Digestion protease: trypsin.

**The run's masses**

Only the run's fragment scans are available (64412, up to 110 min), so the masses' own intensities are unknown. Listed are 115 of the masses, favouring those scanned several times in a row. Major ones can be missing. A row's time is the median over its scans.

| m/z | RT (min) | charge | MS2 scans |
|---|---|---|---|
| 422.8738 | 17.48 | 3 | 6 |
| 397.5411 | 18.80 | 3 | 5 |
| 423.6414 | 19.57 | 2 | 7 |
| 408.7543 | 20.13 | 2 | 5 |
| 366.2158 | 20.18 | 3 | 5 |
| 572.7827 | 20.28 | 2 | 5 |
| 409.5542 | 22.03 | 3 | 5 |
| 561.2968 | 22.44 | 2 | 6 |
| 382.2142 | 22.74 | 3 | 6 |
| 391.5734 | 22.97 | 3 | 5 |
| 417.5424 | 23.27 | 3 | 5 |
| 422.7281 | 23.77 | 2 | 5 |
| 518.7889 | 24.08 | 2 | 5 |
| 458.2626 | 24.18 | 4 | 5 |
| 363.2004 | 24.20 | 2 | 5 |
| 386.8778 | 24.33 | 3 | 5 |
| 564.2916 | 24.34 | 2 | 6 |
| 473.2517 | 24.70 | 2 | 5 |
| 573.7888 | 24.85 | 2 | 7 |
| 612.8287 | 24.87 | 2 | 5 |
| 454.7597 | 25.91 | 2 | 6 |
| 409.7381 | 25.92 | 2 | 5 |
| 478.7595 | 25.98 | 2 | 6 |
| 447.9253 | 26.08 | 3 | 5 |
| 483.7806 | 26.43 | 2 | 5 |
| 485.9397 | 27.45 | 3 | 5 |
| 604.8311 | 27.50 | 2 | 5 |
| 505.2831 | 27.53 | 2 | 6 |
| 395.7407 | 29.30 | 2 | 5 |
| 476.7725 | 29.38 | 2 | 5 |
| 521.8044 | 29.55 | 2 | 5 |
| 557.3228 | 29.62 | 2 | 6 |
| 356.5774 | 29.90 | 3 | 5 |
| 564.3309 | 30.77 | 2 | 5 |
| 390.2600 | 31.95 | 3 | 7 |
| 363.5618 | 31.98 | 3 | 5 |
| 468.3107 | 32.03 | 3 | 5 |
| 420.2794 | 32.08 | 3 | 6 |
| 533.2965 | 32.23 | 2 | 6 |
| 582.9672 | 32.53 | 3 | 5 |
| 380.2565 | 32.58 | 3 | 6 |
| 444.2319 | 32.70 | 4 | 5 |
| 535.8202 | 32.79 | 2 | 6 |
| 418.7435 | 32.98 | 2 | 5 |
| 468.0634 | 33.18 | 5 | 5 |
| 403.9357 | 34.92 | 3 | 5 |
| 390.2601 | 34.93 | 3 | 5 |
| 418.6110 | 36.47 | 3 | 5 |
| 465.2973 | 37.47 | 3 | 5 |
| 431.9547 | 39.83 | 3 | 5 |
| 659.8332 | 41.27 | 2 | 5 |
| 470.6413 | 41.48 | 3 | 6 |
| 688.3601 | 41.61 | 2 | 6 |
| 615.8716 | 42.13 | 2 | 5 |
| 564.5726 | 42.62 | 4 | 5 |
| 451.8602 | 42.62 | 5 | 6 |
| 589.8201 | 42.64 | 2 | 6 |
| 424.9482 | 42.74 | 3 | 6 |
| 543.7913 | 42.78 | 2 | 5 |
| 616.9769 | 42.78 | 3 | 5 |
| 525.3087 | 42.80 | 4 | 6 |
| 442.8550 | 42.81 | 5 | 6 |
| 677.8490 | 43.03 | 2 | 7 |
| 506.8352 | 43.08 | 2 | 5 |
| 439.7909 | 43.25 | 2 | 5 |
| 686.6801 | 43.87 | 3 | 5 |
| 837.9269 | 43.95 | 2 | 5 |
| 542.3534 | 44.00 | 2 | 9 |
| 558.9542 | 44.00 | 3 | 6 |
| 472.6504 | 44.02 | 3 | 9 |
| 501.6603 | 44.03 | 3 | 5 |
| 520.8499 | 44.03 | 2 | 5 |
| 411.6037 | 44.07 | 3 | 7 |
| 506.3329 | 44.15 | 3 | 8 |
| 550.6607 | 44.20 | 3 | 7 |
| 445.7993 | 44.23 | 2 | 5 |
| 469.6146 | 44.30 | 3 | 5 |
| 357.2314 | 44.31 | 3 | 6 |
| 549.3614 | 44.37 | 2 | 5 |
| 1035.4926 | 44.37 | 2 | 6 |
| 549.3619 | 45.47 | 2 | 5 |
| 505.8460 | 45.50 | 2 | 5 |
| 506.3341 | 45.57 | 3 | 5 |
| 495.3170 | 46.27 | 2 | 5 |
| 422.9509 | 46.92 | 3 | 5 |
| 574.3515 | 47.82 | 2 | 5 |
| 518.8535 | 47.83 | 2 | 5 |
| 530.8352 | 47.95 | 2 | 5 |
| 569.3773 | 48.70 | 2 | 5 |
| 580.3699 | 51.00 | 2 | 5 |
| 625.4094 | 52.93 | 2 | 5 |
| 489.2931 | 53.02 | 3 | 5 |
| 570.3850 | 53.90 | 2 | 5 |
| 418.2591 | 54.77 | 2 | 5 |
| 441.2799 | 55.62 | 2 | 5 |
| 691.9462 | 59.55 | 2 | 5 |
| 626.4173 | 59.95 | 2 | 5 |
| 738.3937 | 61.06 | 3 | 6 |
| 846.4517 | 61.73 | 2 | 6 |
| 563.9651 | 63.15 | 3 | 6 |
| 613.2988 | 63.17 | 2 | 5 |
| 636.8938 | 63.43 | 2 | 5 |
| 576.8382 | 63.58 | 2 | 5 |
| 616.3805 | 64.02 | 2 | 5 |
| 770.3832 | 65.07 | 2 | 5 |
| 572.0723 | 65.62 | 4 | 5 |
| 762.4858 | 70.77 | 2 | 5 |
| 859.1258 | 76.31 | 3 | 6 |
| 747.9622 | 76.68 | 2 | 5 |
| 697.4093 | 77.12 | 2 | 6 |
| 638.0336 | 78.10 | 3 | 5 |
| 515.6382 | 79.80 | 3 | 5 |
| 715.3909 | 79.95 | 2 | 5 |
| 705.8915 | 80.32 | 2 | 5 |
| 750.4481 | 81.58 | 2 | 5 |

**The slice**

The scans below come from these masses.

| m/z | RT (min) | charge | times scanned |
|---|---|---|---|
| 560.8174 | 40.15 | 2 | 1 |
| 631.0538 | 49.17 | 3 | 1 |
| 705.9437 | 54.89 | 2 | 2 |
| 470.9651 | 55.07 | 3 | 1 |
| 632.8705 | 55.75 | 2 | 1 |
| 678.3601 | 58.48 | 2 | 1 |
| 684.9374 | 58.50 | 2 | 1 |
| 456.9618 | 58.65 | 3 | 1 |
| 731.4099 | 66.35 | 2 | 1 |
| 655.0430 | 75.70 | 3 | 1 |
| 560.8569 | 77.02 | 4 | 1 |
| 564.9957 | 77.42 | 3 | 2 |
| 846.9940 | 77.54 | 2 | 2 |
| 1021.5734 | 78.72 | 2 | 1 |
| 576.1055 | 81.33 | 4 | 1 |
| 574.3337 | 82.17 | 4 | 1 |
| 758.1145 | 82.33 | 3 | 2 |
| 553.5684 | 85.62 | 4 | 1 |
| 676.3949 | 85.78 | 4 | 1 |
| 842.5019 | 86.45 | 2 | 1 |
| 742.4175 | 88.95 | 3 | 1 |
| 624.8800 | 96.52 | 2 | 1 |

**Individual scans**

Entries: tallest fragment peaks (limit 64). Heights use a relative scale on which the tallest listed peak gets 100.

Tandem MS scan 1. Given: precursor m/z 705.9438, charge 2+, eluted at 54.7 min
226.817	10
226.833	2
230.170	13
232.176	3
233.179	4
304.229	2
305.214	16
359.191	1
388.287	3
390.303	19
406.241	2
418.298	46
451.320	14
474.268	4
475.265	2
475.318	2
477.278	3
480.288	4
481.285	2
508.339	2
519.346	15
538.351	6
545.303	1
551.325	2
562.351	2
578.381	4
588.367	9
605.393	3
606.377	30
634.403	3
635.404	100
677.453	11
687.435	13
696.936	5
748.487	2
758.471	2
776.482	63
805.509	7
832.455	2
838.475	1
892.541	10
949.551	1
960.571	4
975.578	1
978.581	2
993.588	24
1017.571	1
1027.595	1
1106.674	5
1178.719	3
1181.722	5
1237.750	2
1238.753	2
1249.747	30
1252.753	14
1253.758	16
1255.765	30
Match: (+304.21)-ITSVAPSK(+304.21) (90%)
Annotation: 451.32 -> y1 | 538.35 -> y2 | 635.40 -> y3 | 805.51 -> y5 | 892.54 -> y6 | 993.59 -> y7 | 418.30 -> b1 | 519.35 -> b2 | 606.38 -> b3 | 776.48 -> b5 | 960.57 -> b7 | 975.58 -> y7-H2O | 588.37 -> b3-H2O | 687.44 -> b4-H2O | 758.47 -> b5-H2O | 390.30 -> a1 | 578.38 -> a3 | 748.49 -> a5 | 696.94 -> precursor-H2O++ | 359.19 -> internal TSVA | 305.21 -> cleaved tag

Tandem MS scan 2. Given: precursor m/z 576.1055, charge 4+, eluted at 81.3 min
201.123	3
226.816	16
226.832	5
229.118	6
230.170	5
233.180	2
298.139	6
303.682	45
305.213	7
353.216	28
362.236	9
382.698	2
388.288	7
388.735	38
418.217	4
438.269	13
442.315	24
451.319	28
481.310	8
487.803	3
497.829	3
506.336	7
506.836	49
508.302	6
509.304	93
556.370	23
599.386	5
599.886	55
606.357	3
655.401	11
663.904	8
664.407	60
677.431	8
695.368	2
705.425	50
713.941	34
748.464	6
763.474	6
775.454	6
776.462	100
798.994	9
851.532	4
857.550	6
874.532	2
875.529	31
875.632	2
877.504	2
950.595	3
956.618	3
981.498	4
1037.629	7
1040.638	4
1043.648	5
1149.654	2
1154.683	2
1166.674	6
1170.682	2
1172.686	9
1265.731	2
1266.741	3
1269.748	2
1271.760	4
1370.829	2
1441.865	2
Match: (+304.21)-GFPVAVVESVEK(+304.21)K(+304.21) (99%)
Annotation: 451.32 -> y1 | 442.32 -> y2++ | 506.84 -> y3++ | 556.37 -> y4++ | 599.89 -> y5++ | 664.41 -> y6++ | 713.94 -> y7++ | 763.47 -> y8++ | 798.99 -> y9++ | 362.24 -> b1 | 509.30 -> b2 | 606.36 -> b3 | 705.43 -> b4 | 776.46 -> b5 | 875.53 -> b6 | 497.83 -> y3-H2O++ | 655.40 -> y6-H2O++ | 481.31 -> a2 | 677.43 -> a4 | 748.46 -> a5 | 201.12 -> internal VE-CO | 229.12 -> internal VE | 305.21 -> cleaved tag

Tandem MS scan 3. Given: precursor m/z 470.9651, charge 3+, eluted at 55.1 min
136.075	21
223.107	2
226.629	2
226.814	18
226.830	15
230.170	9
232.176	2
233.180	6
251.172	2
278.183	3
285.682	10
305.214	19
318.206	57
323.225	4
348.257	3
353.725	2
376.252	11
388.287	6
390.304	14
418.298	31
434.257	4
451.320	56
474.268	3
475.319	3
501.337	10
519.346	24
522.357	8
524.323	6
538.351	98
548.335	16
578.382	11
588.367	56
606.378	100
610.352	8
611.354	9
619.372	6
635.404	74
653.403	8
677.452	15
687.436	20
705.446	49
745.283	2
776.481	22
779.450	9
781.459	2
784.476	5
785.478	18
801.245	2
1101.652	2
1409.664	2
Same neutral mass as scan 1, in a different charge state and at about the same time. The peaks in common include that scan's b1, b2, b3, b5, y1, y2 and y3.
Match: (+304.21)-ITSVAPSK(+304.21) (98%)
Annotation: 451.32 -> y1 | 538.35 -> y2 | 635.40 -> y3 | 318.21 -> y3++ | 353.73 -> y4++ | 418.30 -> b1 | 519.35 -> b2 | 606.38 -> b3 | 705.45 -> b4 | 776.48 -> b5 | 501.34 -> b2-H2O | 588.37 -> b3-H2O | 687.44 -> b4-H2O | 390.30 -> a1 | 578.38 -> a3 | 677.45 -> a4 | 305.21 -> cleaved tag

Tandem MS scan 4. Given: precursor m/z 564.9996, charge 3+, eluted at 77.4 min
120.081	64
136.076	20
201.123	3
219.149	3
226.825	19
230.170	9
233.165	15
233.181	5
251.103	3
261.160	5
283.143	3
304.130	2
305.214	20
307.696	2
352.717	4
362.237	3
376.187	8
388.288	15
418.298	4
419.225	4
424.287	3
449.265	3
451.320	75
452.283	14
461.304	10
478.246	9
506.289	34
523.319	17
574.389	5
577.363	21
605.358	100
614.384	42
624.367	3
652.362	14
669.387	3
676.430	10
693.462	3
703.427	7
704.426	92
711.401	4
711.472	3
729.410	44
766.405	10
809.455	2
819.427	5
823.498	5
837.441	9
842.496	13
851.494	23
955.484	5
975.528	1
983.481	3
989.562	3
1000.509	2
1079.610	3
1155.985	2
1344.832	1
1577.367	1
Match: (+304.21)-GSGVVFLDYK(+304.21) (99%)
Annotation: 451.32 -> y1 | 614.38 -> y2 | 307.70 -> y2++ | 729.41 -> y3 | 842.50 -> y4 | 989.56 -> y5 | 362.24 -> b1 | 449.27 -> b2 | 506.29 -> b3 | 605.36 -> b4 | 704.43 -> b5 | 851.49 -> b6 | 1079.61 -> b8 | 711.40 -> y3-H2O | 577.36 -> a4 | 676.43 -> a5 | 823.50 -> a6 | 233.17 -> internal FL-CO | 261.16 -> internal FL | 376.19 -> internal FLD | 120.08 -> imm F | 136.08 -> imm Y | 305.21 -> cleaved tag

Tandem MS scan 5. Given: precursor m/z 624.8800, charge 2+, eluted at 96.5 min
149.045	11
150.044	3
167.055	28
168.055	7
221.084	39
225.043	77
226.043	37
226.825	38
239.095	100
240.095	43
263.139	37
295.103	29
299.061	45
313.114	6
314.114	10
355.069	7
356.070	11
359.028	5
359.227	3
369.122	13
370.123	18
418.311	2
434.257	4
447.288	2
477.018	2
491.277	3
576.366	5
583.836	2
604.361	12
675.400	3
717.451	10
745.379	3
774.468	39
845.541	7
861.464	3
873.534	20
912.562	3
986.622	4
Match: (+304.21)-EGLLGVIPF (99%)
Annotation: 263.14 -> y2 | 434.26 -> b1 | 491.28 -> b2 | 604.36 -> b3 | 717.45 -> b4 | 774.47 -> b5 | 873.53 -> b6 | 986.62 -> b7 | 576.37 -> a3 | 845.54 -> a6

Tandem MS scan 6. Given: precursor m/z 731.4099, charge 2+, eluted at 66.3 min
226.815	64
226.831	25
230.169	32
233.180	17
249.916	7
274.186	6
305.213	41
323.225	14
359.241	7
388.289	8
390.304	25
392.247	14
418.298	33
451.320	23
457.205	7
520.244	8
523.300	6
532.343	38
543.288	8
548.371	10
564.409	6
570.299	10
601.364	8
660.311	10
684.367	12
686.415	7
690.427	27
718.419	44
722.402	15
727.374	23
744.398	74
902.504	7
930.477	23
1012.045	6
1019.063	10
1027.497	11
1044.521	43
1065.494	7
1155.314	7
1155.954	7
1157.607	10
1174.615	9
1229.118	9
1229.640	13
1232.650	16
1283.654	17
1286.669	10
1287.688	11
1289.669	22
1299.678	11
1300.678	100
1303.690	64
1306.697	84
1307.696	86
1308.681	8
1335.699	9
Match: (+304.21)-INWPGSGSAIR (98%)
Annotation: 359.24 -> y3 | 744.40 -> y8 | 930.48 -> y9 | 1044.52 -> y10 | 418.30 -> b1 | 532.34 -> b2 | 718.42 -> b3 | 1174.62 -> b9 | 1287.69 -> b10 | 727.37 -> y8-NH3 | 1027.50 -> y10-NH3 | 390.30 -> a1 | 690.43 -> a3 | 722.40 -> precursor-H2O++ | 457.21 -> internal PGSGSA | 305.21 -> cleaved tag

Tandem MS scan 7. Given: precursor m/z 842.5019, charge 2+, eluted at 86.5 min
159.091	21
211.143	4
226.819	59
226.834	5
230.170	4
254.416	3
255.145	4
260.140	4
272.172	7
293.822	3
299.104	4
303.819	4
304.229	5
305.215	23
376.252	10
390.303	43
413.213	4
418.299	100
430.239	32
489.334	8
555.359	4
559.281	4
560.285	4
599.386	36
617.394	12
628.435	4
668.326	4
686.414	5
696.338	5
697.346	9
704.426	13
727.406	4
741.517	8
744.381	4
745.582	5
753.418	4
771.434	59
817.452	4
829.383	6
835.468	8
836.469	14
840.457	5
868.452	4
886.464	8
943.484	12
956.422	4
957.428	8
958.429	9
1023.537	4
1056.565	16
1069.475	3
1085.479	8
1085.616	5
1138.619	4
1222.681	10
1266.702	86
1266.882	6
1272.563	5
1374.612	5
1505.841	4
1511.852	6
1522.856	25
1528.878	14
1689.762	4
Match: (+304.21)-IPILGN(+0.98)GDILTPR (50%); or (+304.21)-LPILGN(+0.98)GDILTPR (50%)
I/L variants: identical fragment masses.
Annotation (first sequence): 272.17 -> y2 | 599.39 -> y5 | 771.43 -> y7 | 886.46 -> y8 | 943.48 -> y9 | 1056.57 -> y10 | 1266.70 -> y12 | 418.30 -> b1 | 628.44 -> b3 | 741.52 -> b4 | 1085.62 -> b8 | 255.15 -> y2-NH3 | 753.42 -> y7-H2O | 868.45 -> y8-H2O | 390.30 -> a1 | 211.14 -> internal PI | 305.22 -> cleaved tag

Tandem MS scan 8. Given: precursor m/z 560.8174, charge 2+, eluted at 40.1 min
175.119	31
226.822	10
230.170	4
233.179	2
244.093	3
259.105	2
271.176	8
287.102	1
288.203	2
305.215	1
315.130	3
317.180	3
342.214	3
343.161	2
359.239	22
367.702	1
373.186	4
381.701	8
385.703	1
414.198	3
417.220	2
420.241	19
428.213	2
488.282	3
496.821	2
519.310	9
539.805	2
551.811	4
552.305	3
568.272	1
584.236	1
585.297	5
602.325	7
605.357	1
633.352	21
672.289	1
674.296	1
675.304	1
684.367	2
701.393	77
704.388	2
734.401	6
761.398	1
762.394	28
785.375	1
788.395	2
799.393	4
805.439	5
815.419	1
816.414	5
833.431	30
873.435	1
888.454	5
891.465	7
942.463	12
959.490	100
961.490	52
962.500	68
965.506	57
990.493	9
Match: (+304.21)-DVNEAIR (99%)
Annotation: 175.12 -> y1 | 288.20 -> y2 | 359.24 -> y3 | 488.28 -> y4 | 602.33 -> y5 | 701.39 -> y6 | 420.24 -> b1 | 519.31 -> b2 | 633.35 -> b3 | 762.39 -> b4 | 833.43 -> b5 | 271.18 -> y2-NH3 | 342.21 -> y3-NH3 | 585.30 -> y5-NH3 | 684.37 -> y6-NH3 | 815.42 -> b5-H2O | 605.36 -> a3 | 734.40 -> a4 | 805.44 -> a5 | 551.81 -> precursor-H2O++ | 552.31 -> precursor-NH3++ | 244.09 -> internal NE | 315.13 -> internal NEA | 343.16 -> internal VNE | 414.20 -> internal VNEA | 428.21 -> internal NEAI | 305.22 -> cleaved tag

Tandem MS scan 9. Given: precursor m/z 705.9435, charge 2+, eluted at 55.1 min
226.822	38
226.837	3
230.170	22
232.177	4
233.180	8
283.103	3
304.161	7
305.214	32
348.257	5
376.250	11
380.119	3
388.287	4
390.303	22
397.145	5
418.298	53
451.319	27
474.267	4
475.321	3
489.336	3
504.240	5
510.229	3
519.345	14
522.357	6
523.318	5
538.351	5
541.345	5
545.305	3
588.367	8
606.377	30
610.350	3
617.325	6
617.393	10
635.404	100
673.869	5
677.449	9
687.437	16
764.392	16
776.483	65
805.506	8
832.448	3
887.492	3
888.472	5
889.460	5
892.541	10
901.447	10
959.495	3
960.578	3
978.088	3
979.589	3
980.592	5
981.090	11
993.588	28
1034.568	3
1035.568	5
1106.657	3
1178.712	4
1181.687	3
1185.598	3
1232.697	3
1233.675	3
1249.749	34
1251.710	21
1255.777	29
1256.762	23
The same precursor as scan 1 and at about the same time. Recurring here: that scan's b3, b5, y1, y2, y3, y5, y6 and y7.
Match: (+304.21)-ITSVAPSK(+304.21) (85%)
Annotation: 451.32 -> y1 | 538.35 -> y2 | 635.40 -> y3 | 805.51 -> y5 | 892.54 -> y6 | 993.59 -> y7 | 418.30 -> b1 | 519.35 -> b2 | 606.38 -> b3 | 776.48 -> b5 | 617.39 -> y3-H2O | 588.37 -> b3-H2O | 687.44 -> b4-H2O | 390.30 -> a1 | 305.21 -> cleaved tag

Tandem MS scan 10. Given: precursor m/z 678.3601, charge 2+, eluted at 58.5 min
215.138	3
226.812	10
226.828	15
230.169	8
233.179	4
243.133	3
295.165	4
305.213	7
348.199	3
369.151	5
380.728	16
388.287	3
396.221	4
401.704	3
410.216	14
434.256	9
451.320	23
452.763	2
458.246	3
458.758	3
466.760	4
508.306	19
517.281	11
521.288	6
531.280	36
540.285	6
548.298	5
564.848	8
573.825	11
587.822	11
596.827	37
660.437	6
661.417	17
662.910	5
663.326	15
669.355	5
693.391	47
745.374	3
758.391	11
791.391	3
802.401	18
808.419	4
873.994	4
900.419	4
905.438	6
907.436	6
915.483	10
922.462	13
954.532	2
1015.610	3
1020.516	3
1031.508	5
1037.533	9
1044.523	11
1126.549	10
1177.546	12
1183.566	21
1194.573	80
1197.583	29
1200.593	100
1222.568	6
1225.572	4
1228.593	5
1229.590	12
Match: (+304.21)-ENDRIELY (95%)
Annotation: 295.17 -> y2 | 693.39 -> y5 | 808.42 -> y6 | 922.46 -> y7 | 434.26 -> b1 | 548.30 -> b2 | 663.33 -> b3 | 410.22 -> b4++ | 466.76 -> b5++ | 531.28 -> b6++ | 587.82 -> b7++ | 791.39 -> y6-NH3 | 905.44 -> y7-NH3 | 802.40 -> b4-NH3 | 401.70 -> b4-NH3++ | 915.48 -> b5-NH3 | 458.25 -> b5-NH3++ | 1044.52 -> b6-NH3 | 669.36 -> precursor-H2O++ | 305.21 -> cleaved tag

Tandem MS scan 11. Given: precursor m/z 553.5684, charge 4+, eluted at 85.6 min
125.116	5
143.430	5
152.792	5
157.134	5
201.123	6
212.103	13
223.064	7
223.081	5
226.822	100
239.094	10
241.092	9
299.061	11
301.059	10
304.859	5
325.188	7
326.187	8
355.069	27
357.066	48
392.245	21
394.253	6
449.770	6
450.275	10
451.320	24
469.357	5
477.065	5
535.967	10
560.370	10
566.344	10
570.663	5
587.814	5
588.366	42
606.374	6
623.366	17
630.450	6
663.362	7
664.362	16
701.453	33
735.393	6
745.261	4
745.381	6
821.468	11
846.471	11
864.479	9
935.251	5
Match: (+304.21)-SPVLLALDYNPTGDK(+304.21) (99%)
Annotation: 451.32 -> y1 | 566.34 -> y2 | 623.37 -> y3 | 821.47 -> y5 | 392.25 -> b1 | 588.37 -> b3 | 701.45 -> b4 | 560.37 -> a3

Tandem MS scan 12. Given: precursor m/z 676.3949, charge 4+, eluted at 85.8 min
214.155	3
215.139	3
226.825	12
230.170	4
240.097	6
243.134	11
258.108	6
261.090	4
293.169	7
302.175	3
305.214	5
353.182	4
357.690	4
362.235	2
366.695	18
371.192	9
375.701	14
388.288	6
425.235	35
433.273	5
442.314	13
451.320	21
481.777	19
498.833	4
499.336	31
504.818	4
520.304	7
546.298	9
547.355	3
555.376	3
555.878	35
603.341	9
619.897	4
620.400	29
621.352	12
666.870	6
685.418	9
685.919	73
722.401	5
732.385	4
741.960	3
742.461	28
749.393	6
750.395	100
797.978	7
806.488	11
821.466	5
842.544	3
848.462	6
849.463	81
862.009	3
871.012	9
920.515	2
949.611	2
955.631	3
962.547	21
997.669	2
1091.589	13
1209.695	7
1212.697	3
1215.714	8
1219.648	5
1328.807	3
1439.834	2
Match: (+304.21)-GASTEVLEQIMELNK(+304.21)K(+304.21) (99%)
Annotation: 451.32 -> y1 | 442.31 -> y2++ | 997.67 -> y3 | 499.34 -> y3++ | 555.88 -> y4++ | 620.40 -> y5++ | 685.92 -> y6++ | 742.46 -> y7++ | 806.49 -> y8++ | 871.01 -> y9++ | 362.24 -> b1 | 433.27 -> b2 | 520.30 -> b3 | 621.35 -> b4 | 750.40 -> b5 | 849.46 -> b6 | 962.55 -> b7 | 1091.59 -> b8 | 1219.65 -> b9 | 797.98 -> y8-NH3++ | 862.01 -> y9-H2O++ | 603.34 -> b4-H2O | 732.39 -> b5-H2O | 722.40 -> a5 | 821.47 -> a6 | 215.14 -> internal LE-CO | 240.10 -> internal EQ-H2O | 243.13 -> internal LE | 258.11 -> internal EQ | 261.09 -> internal ME | 353.18 -> internal LEQ-H2O | 371.19 -> internal LEQ | 547.36 -> internal NK(+304.21) | 305.21 -> cleaved tag

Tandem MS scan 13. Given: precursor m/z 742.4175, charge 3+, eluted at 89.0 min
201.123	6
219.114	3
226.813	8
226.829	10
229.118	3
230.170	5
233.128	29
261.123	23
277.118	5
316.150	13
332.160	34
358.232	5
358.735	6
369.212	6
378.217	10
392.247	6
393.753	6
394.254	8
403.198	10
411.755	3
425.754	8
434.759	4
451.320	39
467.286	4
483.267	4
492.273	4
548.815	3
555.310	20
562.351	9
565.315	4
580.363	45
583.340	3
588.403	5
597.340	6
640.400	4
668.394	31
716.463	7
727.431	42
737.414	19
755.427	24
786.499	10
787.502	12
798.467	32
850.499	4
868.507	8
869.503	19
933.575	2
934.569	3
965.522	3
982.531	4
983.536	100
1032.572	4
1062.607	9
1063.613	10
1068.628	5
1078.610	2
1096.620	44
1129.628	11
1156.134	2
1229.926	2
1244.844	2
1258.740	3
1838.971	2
Match: (+304.21)-SYLSLDLPYAAFEK(+304.21) (99%)
Annotation: 451.32 -> y1 | 580.36 -> y2 | 727.43 -> y3 | 798.47 -> y4 | 869.50 -> y5 | 1032.57 -> y6 | 1129.63 -> y7 | 565.32 -> y7++ | 392.25 -> b1 | 555.31 -> b2 | 668.39 -> b3 | 755.43 -> b4 | 868.51 -> b5 | 983.54 -> b6 | 1096.62 -> b7 | 562.35 -> y2-H2O | 737.41 -> b4-H2O | 850.50 -> b5-H2O | 965.52 -> b6-H2O | 1078.61 -> b7-H2O | 640.40 -> a3 | 1068.63 -> a7 | 201.12 -> internal LS | 219.11 -> internal AF | 229.12 -> internal LD | 233.13 -> internal PY-CO | 261.12 -> internal PY | 277.12 -> internal FE | 316.15 -> internal SLD | 332.16 -> internal PYA | 403.20 -> internal PYAA

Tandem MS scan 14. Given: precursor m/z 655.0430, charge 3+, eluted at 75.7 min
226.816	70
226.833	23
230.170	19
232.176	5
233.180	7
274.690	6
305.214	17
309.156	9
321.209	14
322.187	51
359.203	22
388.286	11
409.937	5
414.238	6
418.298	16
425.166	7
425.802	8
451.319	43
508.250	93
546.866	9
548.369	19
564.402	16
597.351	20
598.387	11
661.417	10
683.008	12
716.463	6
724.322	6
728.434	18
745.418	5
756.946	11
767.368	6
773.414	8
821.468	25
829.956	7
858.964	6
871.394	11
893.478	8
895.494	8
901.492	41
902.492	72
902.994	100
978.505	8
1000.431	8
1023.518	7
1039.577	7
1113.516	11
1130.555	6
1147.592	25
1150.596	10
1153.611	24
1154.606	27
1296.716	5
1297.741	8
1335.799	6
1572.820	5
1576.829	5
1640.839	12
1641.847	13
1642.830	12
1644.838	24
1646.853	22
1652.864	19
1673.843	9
Match: (+304.21)-LK(+304.21)LEFTDGEFR (99%)
Annotation: 322.19 -> y2 | 508.25 -> y4 | 724.32 -> y6 | 871.39 -> y7 | 1000.43 -> y8 | 1113.52 -> y9 | 773.41 -> y10++ | 418.30 -> b1 | 425.80 -> b2++ | 546.87 -> b4++ | 728.43 -> b7++ | 756.95 -> b8++ | 821.47 -> b9++ | 305.21 -> cleaved tag

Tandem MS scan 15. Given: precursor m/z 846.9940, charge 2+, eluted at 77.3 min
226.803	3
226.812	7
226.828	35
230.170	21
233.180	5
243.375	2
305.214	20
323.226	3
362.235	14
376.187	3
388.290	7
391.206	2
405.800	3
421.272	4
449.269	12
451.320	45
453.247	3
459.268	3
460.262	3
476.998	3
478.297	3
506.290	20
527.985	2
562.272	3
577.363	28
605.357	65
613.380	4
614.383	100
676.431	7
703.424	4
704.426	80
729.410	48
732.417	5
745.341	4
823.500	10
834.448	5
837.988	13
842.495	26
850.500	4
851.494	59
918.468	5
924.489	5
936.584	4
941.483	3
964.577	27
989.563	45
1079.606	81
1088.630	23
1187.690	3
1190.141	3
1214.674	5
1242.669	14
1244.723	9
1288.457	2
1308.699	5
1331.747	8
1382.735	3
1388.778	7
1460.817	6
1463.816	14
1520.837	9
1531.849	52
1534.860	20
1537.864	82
The same neutral mass as scan 4, at another charge and at about the same time. Shared peaks include scan 4's b5, b6, b8, y1, y2, y3, y4 and y5.
Match: (+304.21)-GSGVVFLDYK(+304.21) (99%)
Annotation: 451.32 -> y1 | 614.38 -> y2 | 729.41 -> y3 | 842.50 -> y4 | 989.56 -> y5 | 1088.63 -> y6 | 1187.69 -> y7 | 1244.72 -> y8 | 1331.75 -> y9 | 362.24 -> b1 | 449.27 -> b2 | 506.29 -> b3 | 605.36 -> b4 | 704.43 -> b5 | 851.49 -> b6 | 964.58 -> b7 | 1079.61 -> b8 | 1242.67 -> b9 | 421.27 -> a2 | 478.30 -> a3 | 577.36 -> a4 | 676.43 -> a5 | 823.50 -> a6 | 936.58 -> a7 | 1214.67 -> a9 | 837.99 -> precursor-H2O++ | 376.19 -> internal FLD | 305.21 -> cleaved tag

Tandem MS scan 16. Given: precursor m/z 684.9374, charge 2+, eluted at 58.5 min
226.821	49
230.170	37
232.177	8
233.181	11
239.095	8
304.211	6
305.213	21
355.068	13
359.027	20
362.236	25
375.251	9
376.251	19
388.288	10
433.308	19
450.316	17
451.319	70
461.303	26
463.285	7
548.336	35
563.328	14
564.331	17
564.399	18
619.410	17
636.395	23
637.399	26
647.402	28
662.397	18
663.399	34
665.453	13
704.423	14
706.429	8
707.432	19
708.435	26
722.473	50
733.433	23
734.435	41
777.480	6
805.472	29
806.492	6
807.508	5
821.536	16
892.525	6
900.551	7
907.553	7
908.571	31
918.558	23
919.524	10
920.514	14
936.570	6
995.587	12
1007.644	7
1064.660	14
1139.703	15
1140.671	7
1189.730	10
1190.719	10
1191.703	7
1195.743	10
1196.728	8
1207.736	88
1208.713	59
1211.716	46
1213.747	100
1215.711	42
Match: (+304.21)-GVSVGTLK(+304.21) (99%)
Annotation: 451.32 -> y1 | 564.40 -> y2 | 665.45 -> y3 | 722.47 -> y4 | 821.54 -> y5 | 908.57 -> y6 | 1007.64 -> y7 | 362.24 -> b1 | 461.30 -> b2 | 548.34 -> b3 | 647.40 -> b4 | 704.42 -> b5 | 805.47 -> b6 | 918.56 -> b7 | 900.55 -> b7-H2O | 433.31 -> a2 | 619.41 -> a4 | 777.48 -> a6 | 305.21 -> cleaved tag

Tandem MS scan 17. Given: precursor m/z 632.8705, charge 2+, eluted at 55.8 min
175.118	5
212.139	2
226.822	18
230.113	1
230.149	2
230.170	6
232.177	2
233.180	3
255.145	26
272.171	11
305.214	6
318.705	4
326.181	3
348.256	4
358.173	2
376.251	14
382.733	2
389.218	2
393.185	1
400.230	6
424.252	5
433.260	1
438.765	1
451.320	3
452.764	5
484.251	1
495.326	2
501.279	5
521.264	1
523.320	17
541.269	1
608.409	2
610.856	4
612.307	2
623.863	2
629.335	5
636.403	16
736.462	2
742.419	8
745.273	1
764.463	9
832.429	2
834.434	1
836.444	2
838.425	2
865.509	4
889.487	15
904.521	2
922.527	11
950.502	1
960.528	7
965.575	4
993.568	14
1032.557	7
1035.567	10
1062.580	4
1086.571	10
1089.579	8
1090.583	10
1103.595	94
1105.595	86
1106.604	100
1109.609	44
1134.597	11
Match: (+304.21)-AFLQTGAPR (99%)
Annotation: 175.12 -> y1 | 272.17 -> y2 | 400.23 -> y4 | 501.28 -> y5 | 629.34 -> y6 | 742.42 -> y7 | 889.49 -> y8 | 376.25 -> b1 | 523.32 -> b2 | 636.40 -> b3 | 764.46 -> b4 | 865.51 -> b5 | 922.53 -> b6 | 993.57 -> b7 | 255.15 -> y2-NH3 | 326.18 -> y3-NH3 | 484.25 -> y5-NH3 | 612.31 -> y6-NH3 | 904.52 -> b6-H2O | 348.26 -> a1 | 495.33 -> a2 | 608.41 -> a3 | 736.46 -> a4 | 965.58 -> a7 | 623.86 -> precursor-H2O++ | 230.11 -> internal TGA | 358.17 -> internal QTGA | 389.22 -> internal FLQ | 305.21 -> cleaved tag

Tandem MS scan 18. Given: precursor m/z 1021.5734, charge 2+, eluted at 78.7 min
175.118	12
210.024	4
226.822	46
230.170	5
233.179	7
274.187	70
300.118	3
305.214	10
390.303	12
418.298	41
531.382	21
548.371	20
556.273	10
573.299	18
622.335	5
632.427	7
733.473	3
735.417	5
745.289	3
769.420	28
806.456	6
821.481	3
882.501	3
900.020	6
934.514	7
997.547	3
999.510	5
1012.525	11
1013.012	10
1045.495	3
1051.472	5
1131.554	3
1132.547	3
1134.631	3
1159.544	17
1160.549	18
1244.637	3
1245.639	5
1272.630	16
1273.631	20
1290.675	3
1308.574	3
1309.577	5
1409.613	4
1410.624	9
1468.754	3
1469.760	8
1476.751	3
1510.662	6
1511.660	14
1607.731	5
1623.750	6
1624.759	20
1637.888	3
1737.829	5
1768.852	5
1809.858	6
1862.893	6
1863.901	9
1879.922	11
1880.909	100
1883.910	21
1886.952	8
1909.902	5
Match: (+304.21)-TSELAQSLSSWPK(+304.21) (90%)
Annotation: 548.37 -> y2 | 821.48 -> y4 | 622.34 -> b3 | 735.42 -> b4 | 806.46 -> b5 | 934.51 -> b6 | 1134.63 -> b8 | 1290.68 -> b10-H2O | 1476.75 -> b11-H2O | 305.21 -> cleaved tag

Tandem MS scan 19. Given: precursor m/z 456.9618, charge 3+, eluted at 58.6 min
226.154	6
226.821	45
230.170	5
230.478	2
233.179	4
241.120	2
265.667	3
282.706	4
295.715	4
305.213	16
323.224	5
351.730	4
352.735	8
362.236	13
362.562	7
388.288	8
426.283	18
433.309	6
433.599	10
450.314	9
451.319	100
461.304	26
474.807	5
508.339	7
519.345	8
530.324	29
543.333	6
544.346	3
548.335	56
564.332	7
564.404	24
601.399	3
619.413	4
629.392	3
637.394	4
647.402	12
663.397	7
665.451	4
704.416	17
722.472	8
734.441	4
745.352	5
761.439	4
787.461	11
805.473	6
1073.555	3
Same neutral mass as scan 16, at another charge and at about the same time. Shared peaks include that scan's b2, b3, b4, b6, y1, y2, y3 and y4.
Match: (+304.21)-GVSVGTLK(+304.21) (99%)
Annotation: 451.32 -> y1 | 564.40 -> y2 | 282.71 -> y2++ | 665.45 -> y3 | 722.47 -> y4 | 362.24 -> b1 | 461.30 -> b2 | 548.34 -> b3 | 647.40 -> b4 | 805.47 -> b6 | 352.74 -> y4-H2O++ | 530.32 -> b3-H2O | 629.39 -> b4-H2O | 787.46 -> b6-H2O | 433.31 -> a2 | 619.41 -> a4 | 305.21 -> cleaved tag

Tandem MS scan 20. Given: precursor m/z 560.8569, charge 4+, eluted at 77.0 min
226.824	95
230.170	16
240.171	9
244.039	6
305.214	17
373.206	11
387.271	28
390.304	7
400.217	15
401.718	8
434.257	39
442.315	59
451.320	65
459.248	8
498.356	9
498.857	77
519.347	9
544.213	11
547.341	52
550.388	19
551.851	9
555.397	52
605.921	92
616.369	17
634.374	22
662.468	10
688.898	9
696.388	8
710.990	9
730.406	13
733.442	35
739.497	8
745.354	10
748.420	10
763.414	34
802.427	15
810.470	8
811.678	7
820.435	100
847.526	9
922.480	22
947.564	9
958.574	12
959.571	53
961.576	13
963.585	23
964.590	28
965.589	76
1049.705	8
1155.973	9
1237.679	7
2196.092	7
Match: (+304.21)-ELSEGPITLIK(+304.21)K(+304.21) (99%)
Annotation: 451.32 -> y1 | 442.32 -> y2++ | 498.86 -> y3++ | 555.40 -> y4++ | 605.92 -> y5++ | 662.47 -> y6++ | 710.99 -> y7++ | 739.50 -> y8++ | 434.26 -> b1 | 547.34 -> b2 | 634.37 -> b3 | 763.41 -> b4 | 820.44 -> b5 | 802.43 -> b5-H2O | 519.35 -> a2 | 305.21 -> cleaved tag

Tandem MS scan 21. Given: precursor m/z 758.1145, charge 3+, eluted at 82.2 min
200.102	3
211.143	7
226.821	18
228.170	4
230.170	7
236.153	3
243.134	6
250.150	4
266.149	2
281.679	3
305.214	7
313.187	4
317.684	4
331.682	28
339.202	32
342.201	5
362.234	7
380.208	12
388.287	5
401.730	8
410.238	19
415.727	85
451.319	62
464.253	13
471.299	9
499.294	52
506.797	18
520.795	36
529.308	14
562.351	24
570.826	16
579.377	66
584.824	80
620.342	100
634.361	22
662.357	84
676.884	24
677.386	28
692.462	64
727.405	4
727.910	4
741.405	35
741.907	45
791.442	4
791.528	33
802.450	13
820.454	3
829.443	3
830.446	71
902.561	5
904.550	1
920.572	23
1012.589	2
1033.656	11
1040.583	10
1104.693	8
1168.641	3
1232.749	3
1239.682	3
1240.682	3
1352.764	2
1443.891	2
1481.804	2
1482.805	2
Match: (+304.21)-GHYPAPLQALEVIQK(+304.21) (99%)
Annotation: 451.32 -> y1 | 579.38 -> y2 | 692.46 -> y3 | 791.53 -> y4 | 920.57 -> y5 | 1033.66 -> y6 | 1104.69 -> y7 | 1232.75 -> y8 | 362.23 -> b1 | 499.29 -> b2 | 250.15 -> b2++ | 662.36 -> b3 | 331.68 -> b3++ | 380.21 -> b4++ | 830.45 -> b5 | 415.73 -> b5++ | 464.25 -> b6++ | 1040.58 -> b7 | 520.80 -> b7++ | 1168.64 -> b8 | 584.82 -> b8++ | 1239.68 -> b9 | 620.34 -> b9++ | 1352.76 -> b10 | 676.88 -> b10++ | 1481.80 -> b11 | 741.41 -> b11++ | 562.35 -> y2-NH3 | 281.68 -> y2-NH3++ | 902.56 -> y5-H2O | 471.30 -> a2 | 634.36 -> a3 | 802.45 -> a5 | 1012.59 -> a7 | 200.10 -> internal QA | 211.14 -> internal PL | 243.13 -> internal LE | 266.15 -> internal PAP | 313.19 -> internal LQA | 339.20 -> internal PLQ | 342.20 -> internal LEV | 410.24 -> internal APLQ | 305.21 -> cleaved tag | 677.39 -> b10++ isotope | 741.91 -> b11++ isotope | 1240.68 -> b9 isotope | 1482.81 -> b11 isotope

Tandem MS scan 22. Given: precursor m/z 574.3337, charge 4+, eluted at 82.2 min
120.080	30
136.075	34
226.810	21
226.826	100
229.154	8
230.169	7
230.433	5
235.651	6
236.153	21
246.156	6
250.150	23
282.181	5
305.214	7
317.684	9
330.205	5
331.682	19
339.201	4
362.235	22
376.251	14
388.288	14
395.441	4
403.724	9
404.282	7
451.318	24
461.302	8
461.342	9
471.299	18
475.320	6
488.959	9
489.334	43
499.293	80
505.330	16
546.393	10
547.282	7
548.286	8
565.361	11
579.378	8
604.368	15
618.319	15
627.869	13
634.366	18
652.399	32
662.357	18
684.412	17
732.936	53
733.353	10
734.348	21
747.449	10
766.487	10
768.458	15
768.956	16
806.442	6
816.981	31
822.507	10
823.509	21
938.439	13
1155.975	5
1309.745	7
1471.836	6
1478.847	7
Compared with scan 21, this peptide measures about 21.98 Da heavier. The peaks in common include that scan's b1, b2, b2++, b3, b3++, y1 and y2.
Match: (+304.21)-GHYPAPLQALEVIQK(+304.21), carrying a sodium ion in place of a proton (+21.982 Da) at an undetermined site (90%)
Annotation: 451.32 -> y1 | 579.38 -> y2 | 627.87 -> y8++ | 684.41 -> y9++ | 732.94 -> y10++ | 768.46 -> y11++ | 816.98 -> y12++ | 362.24 -> b1 | 499.29 -> b2 | 250.15 -> b2++ | 662.36 -> b3 | 331.68 -> b3++ | 471.30 -> a2 | 634.37 -> a3 | 282.18 -> internal APL | 339.20 -> internal PLQ | 136.08 -> imm Y | 305.21 -> cleaved tag | 768.96 -> y11++ isotope

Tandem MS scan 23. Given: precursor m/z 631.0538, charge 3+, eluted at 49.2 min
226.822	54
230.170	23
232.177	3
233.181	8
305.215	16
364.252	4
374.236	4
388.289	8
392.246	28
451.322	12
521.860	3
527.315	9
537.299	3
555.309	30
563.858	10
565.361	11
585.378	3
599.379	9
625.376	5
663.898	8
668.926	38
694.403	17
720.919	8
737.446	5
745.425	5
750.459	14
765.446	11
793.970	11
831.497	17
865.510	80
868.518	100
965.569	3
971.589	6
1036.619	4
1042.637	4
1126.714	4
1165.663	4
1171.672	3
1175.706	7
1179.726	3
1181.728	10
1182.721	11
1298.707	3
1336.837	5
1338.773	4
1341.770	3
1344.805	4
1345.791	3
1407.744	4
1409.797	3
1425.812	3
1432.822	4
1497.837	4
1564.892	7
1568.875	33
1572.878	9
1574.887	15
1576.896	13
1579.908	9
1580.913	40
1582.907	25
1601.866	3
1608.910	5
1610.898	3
Match: (+304.21)-SYPIK(+304.21)ENK(+304.21) (99%)
Annotation: 451.32 -> y1 | 565.36 -> y2 | 694.40 -> y3 | 1126.71 -> y4 | 563.86 -> y4++ | 1336.84 -> y6 | 668.93 -> y6++ | 750.46 -> y7++ | 392.25 -> b1 | 555.31 -> b2 | 765.45 -> b4 | 599.38 -> b5++ | 663.90 -> b6++ | 720.92 -> b7++ | 537.30 -> b2-H2O | 1179.73 -> b5-H2O | 364.25 -> a1 | 527.32 -> a2 | 737.45 -> a4 | 625.38 -> precursor-NH3+++ | 305.22 -> cleaved tag

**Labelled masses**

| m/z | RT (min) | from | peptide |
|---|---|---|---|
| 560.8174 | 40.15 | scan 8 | (+304.21)-DVNEAIR |
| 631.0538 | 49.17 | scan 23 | (+304.21)-SYPIK(+304.21)ENK(+304.21) |
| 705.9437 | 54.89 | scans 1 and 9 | (+304.21)-ITSVAPSK(+304.21) |
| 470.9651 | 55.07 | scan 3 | (+304.21)-ITSVAPSK(+304.21) |
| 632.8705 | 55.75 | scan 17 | (+304.21)-AFLQTGAPR |
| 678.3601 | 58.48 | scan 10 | (+304.21)-ENDRIELY |
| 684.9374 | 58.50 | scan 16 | (+304.21)-GVSVGTLK(+304.21) |
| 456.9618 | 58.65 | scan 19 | (+304.21)-GVSVGTLK(+304.21) |
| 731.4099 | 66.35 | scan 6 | (+304.21)-INWPGSGSAIR |
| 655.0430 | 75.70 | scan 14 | (+304.21)-LK(+304.21)LEFTDGEFR |
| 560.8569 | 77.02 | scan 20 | (+304.21)-ELSEGPITLIK(+304.21)K(+304.21) |
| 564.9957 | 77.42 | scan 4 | (+304.21)-GSGVVFLDYK(+304.21) |
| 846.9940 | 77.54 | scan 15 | (+304.21)-GSGVVFLDYK(+304.21) |
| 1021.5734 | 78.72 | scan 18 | (+304.21)-TSELAQSLSSWPK(+304.21) |
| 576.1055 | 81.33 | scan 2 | (+304.21)-GFPVAVVESVEK(+304.21)K(+304.21) |
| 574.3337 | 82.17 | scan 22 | (+304.21)-GHYPAPLQALEVIQK(+304.21) + a sodium ion in place of a proton (+21.982 Da) (site open) |
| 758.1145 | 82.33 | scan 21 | (+304.21)-GHYPAPLQALEVIQK(+304.21) |
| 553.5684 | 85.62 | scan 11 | (+304.21)-SPVLLALDYNPTGDK(+304.21) |
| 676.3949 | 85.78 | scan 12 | (+304.21)-GASTEVLEQIMELNK(+304.21)K(+304.21) |
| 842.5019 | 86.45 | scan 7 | (+304.21)-IPILGN(+0.98)GDILTPR (I or L uncertain) |
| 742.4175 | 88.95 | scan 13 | (+304.21)-SYLSLDLPYAAFEK(+304.21) |
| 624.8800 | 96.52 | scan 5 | (+304.21)-EGLLGVIPF |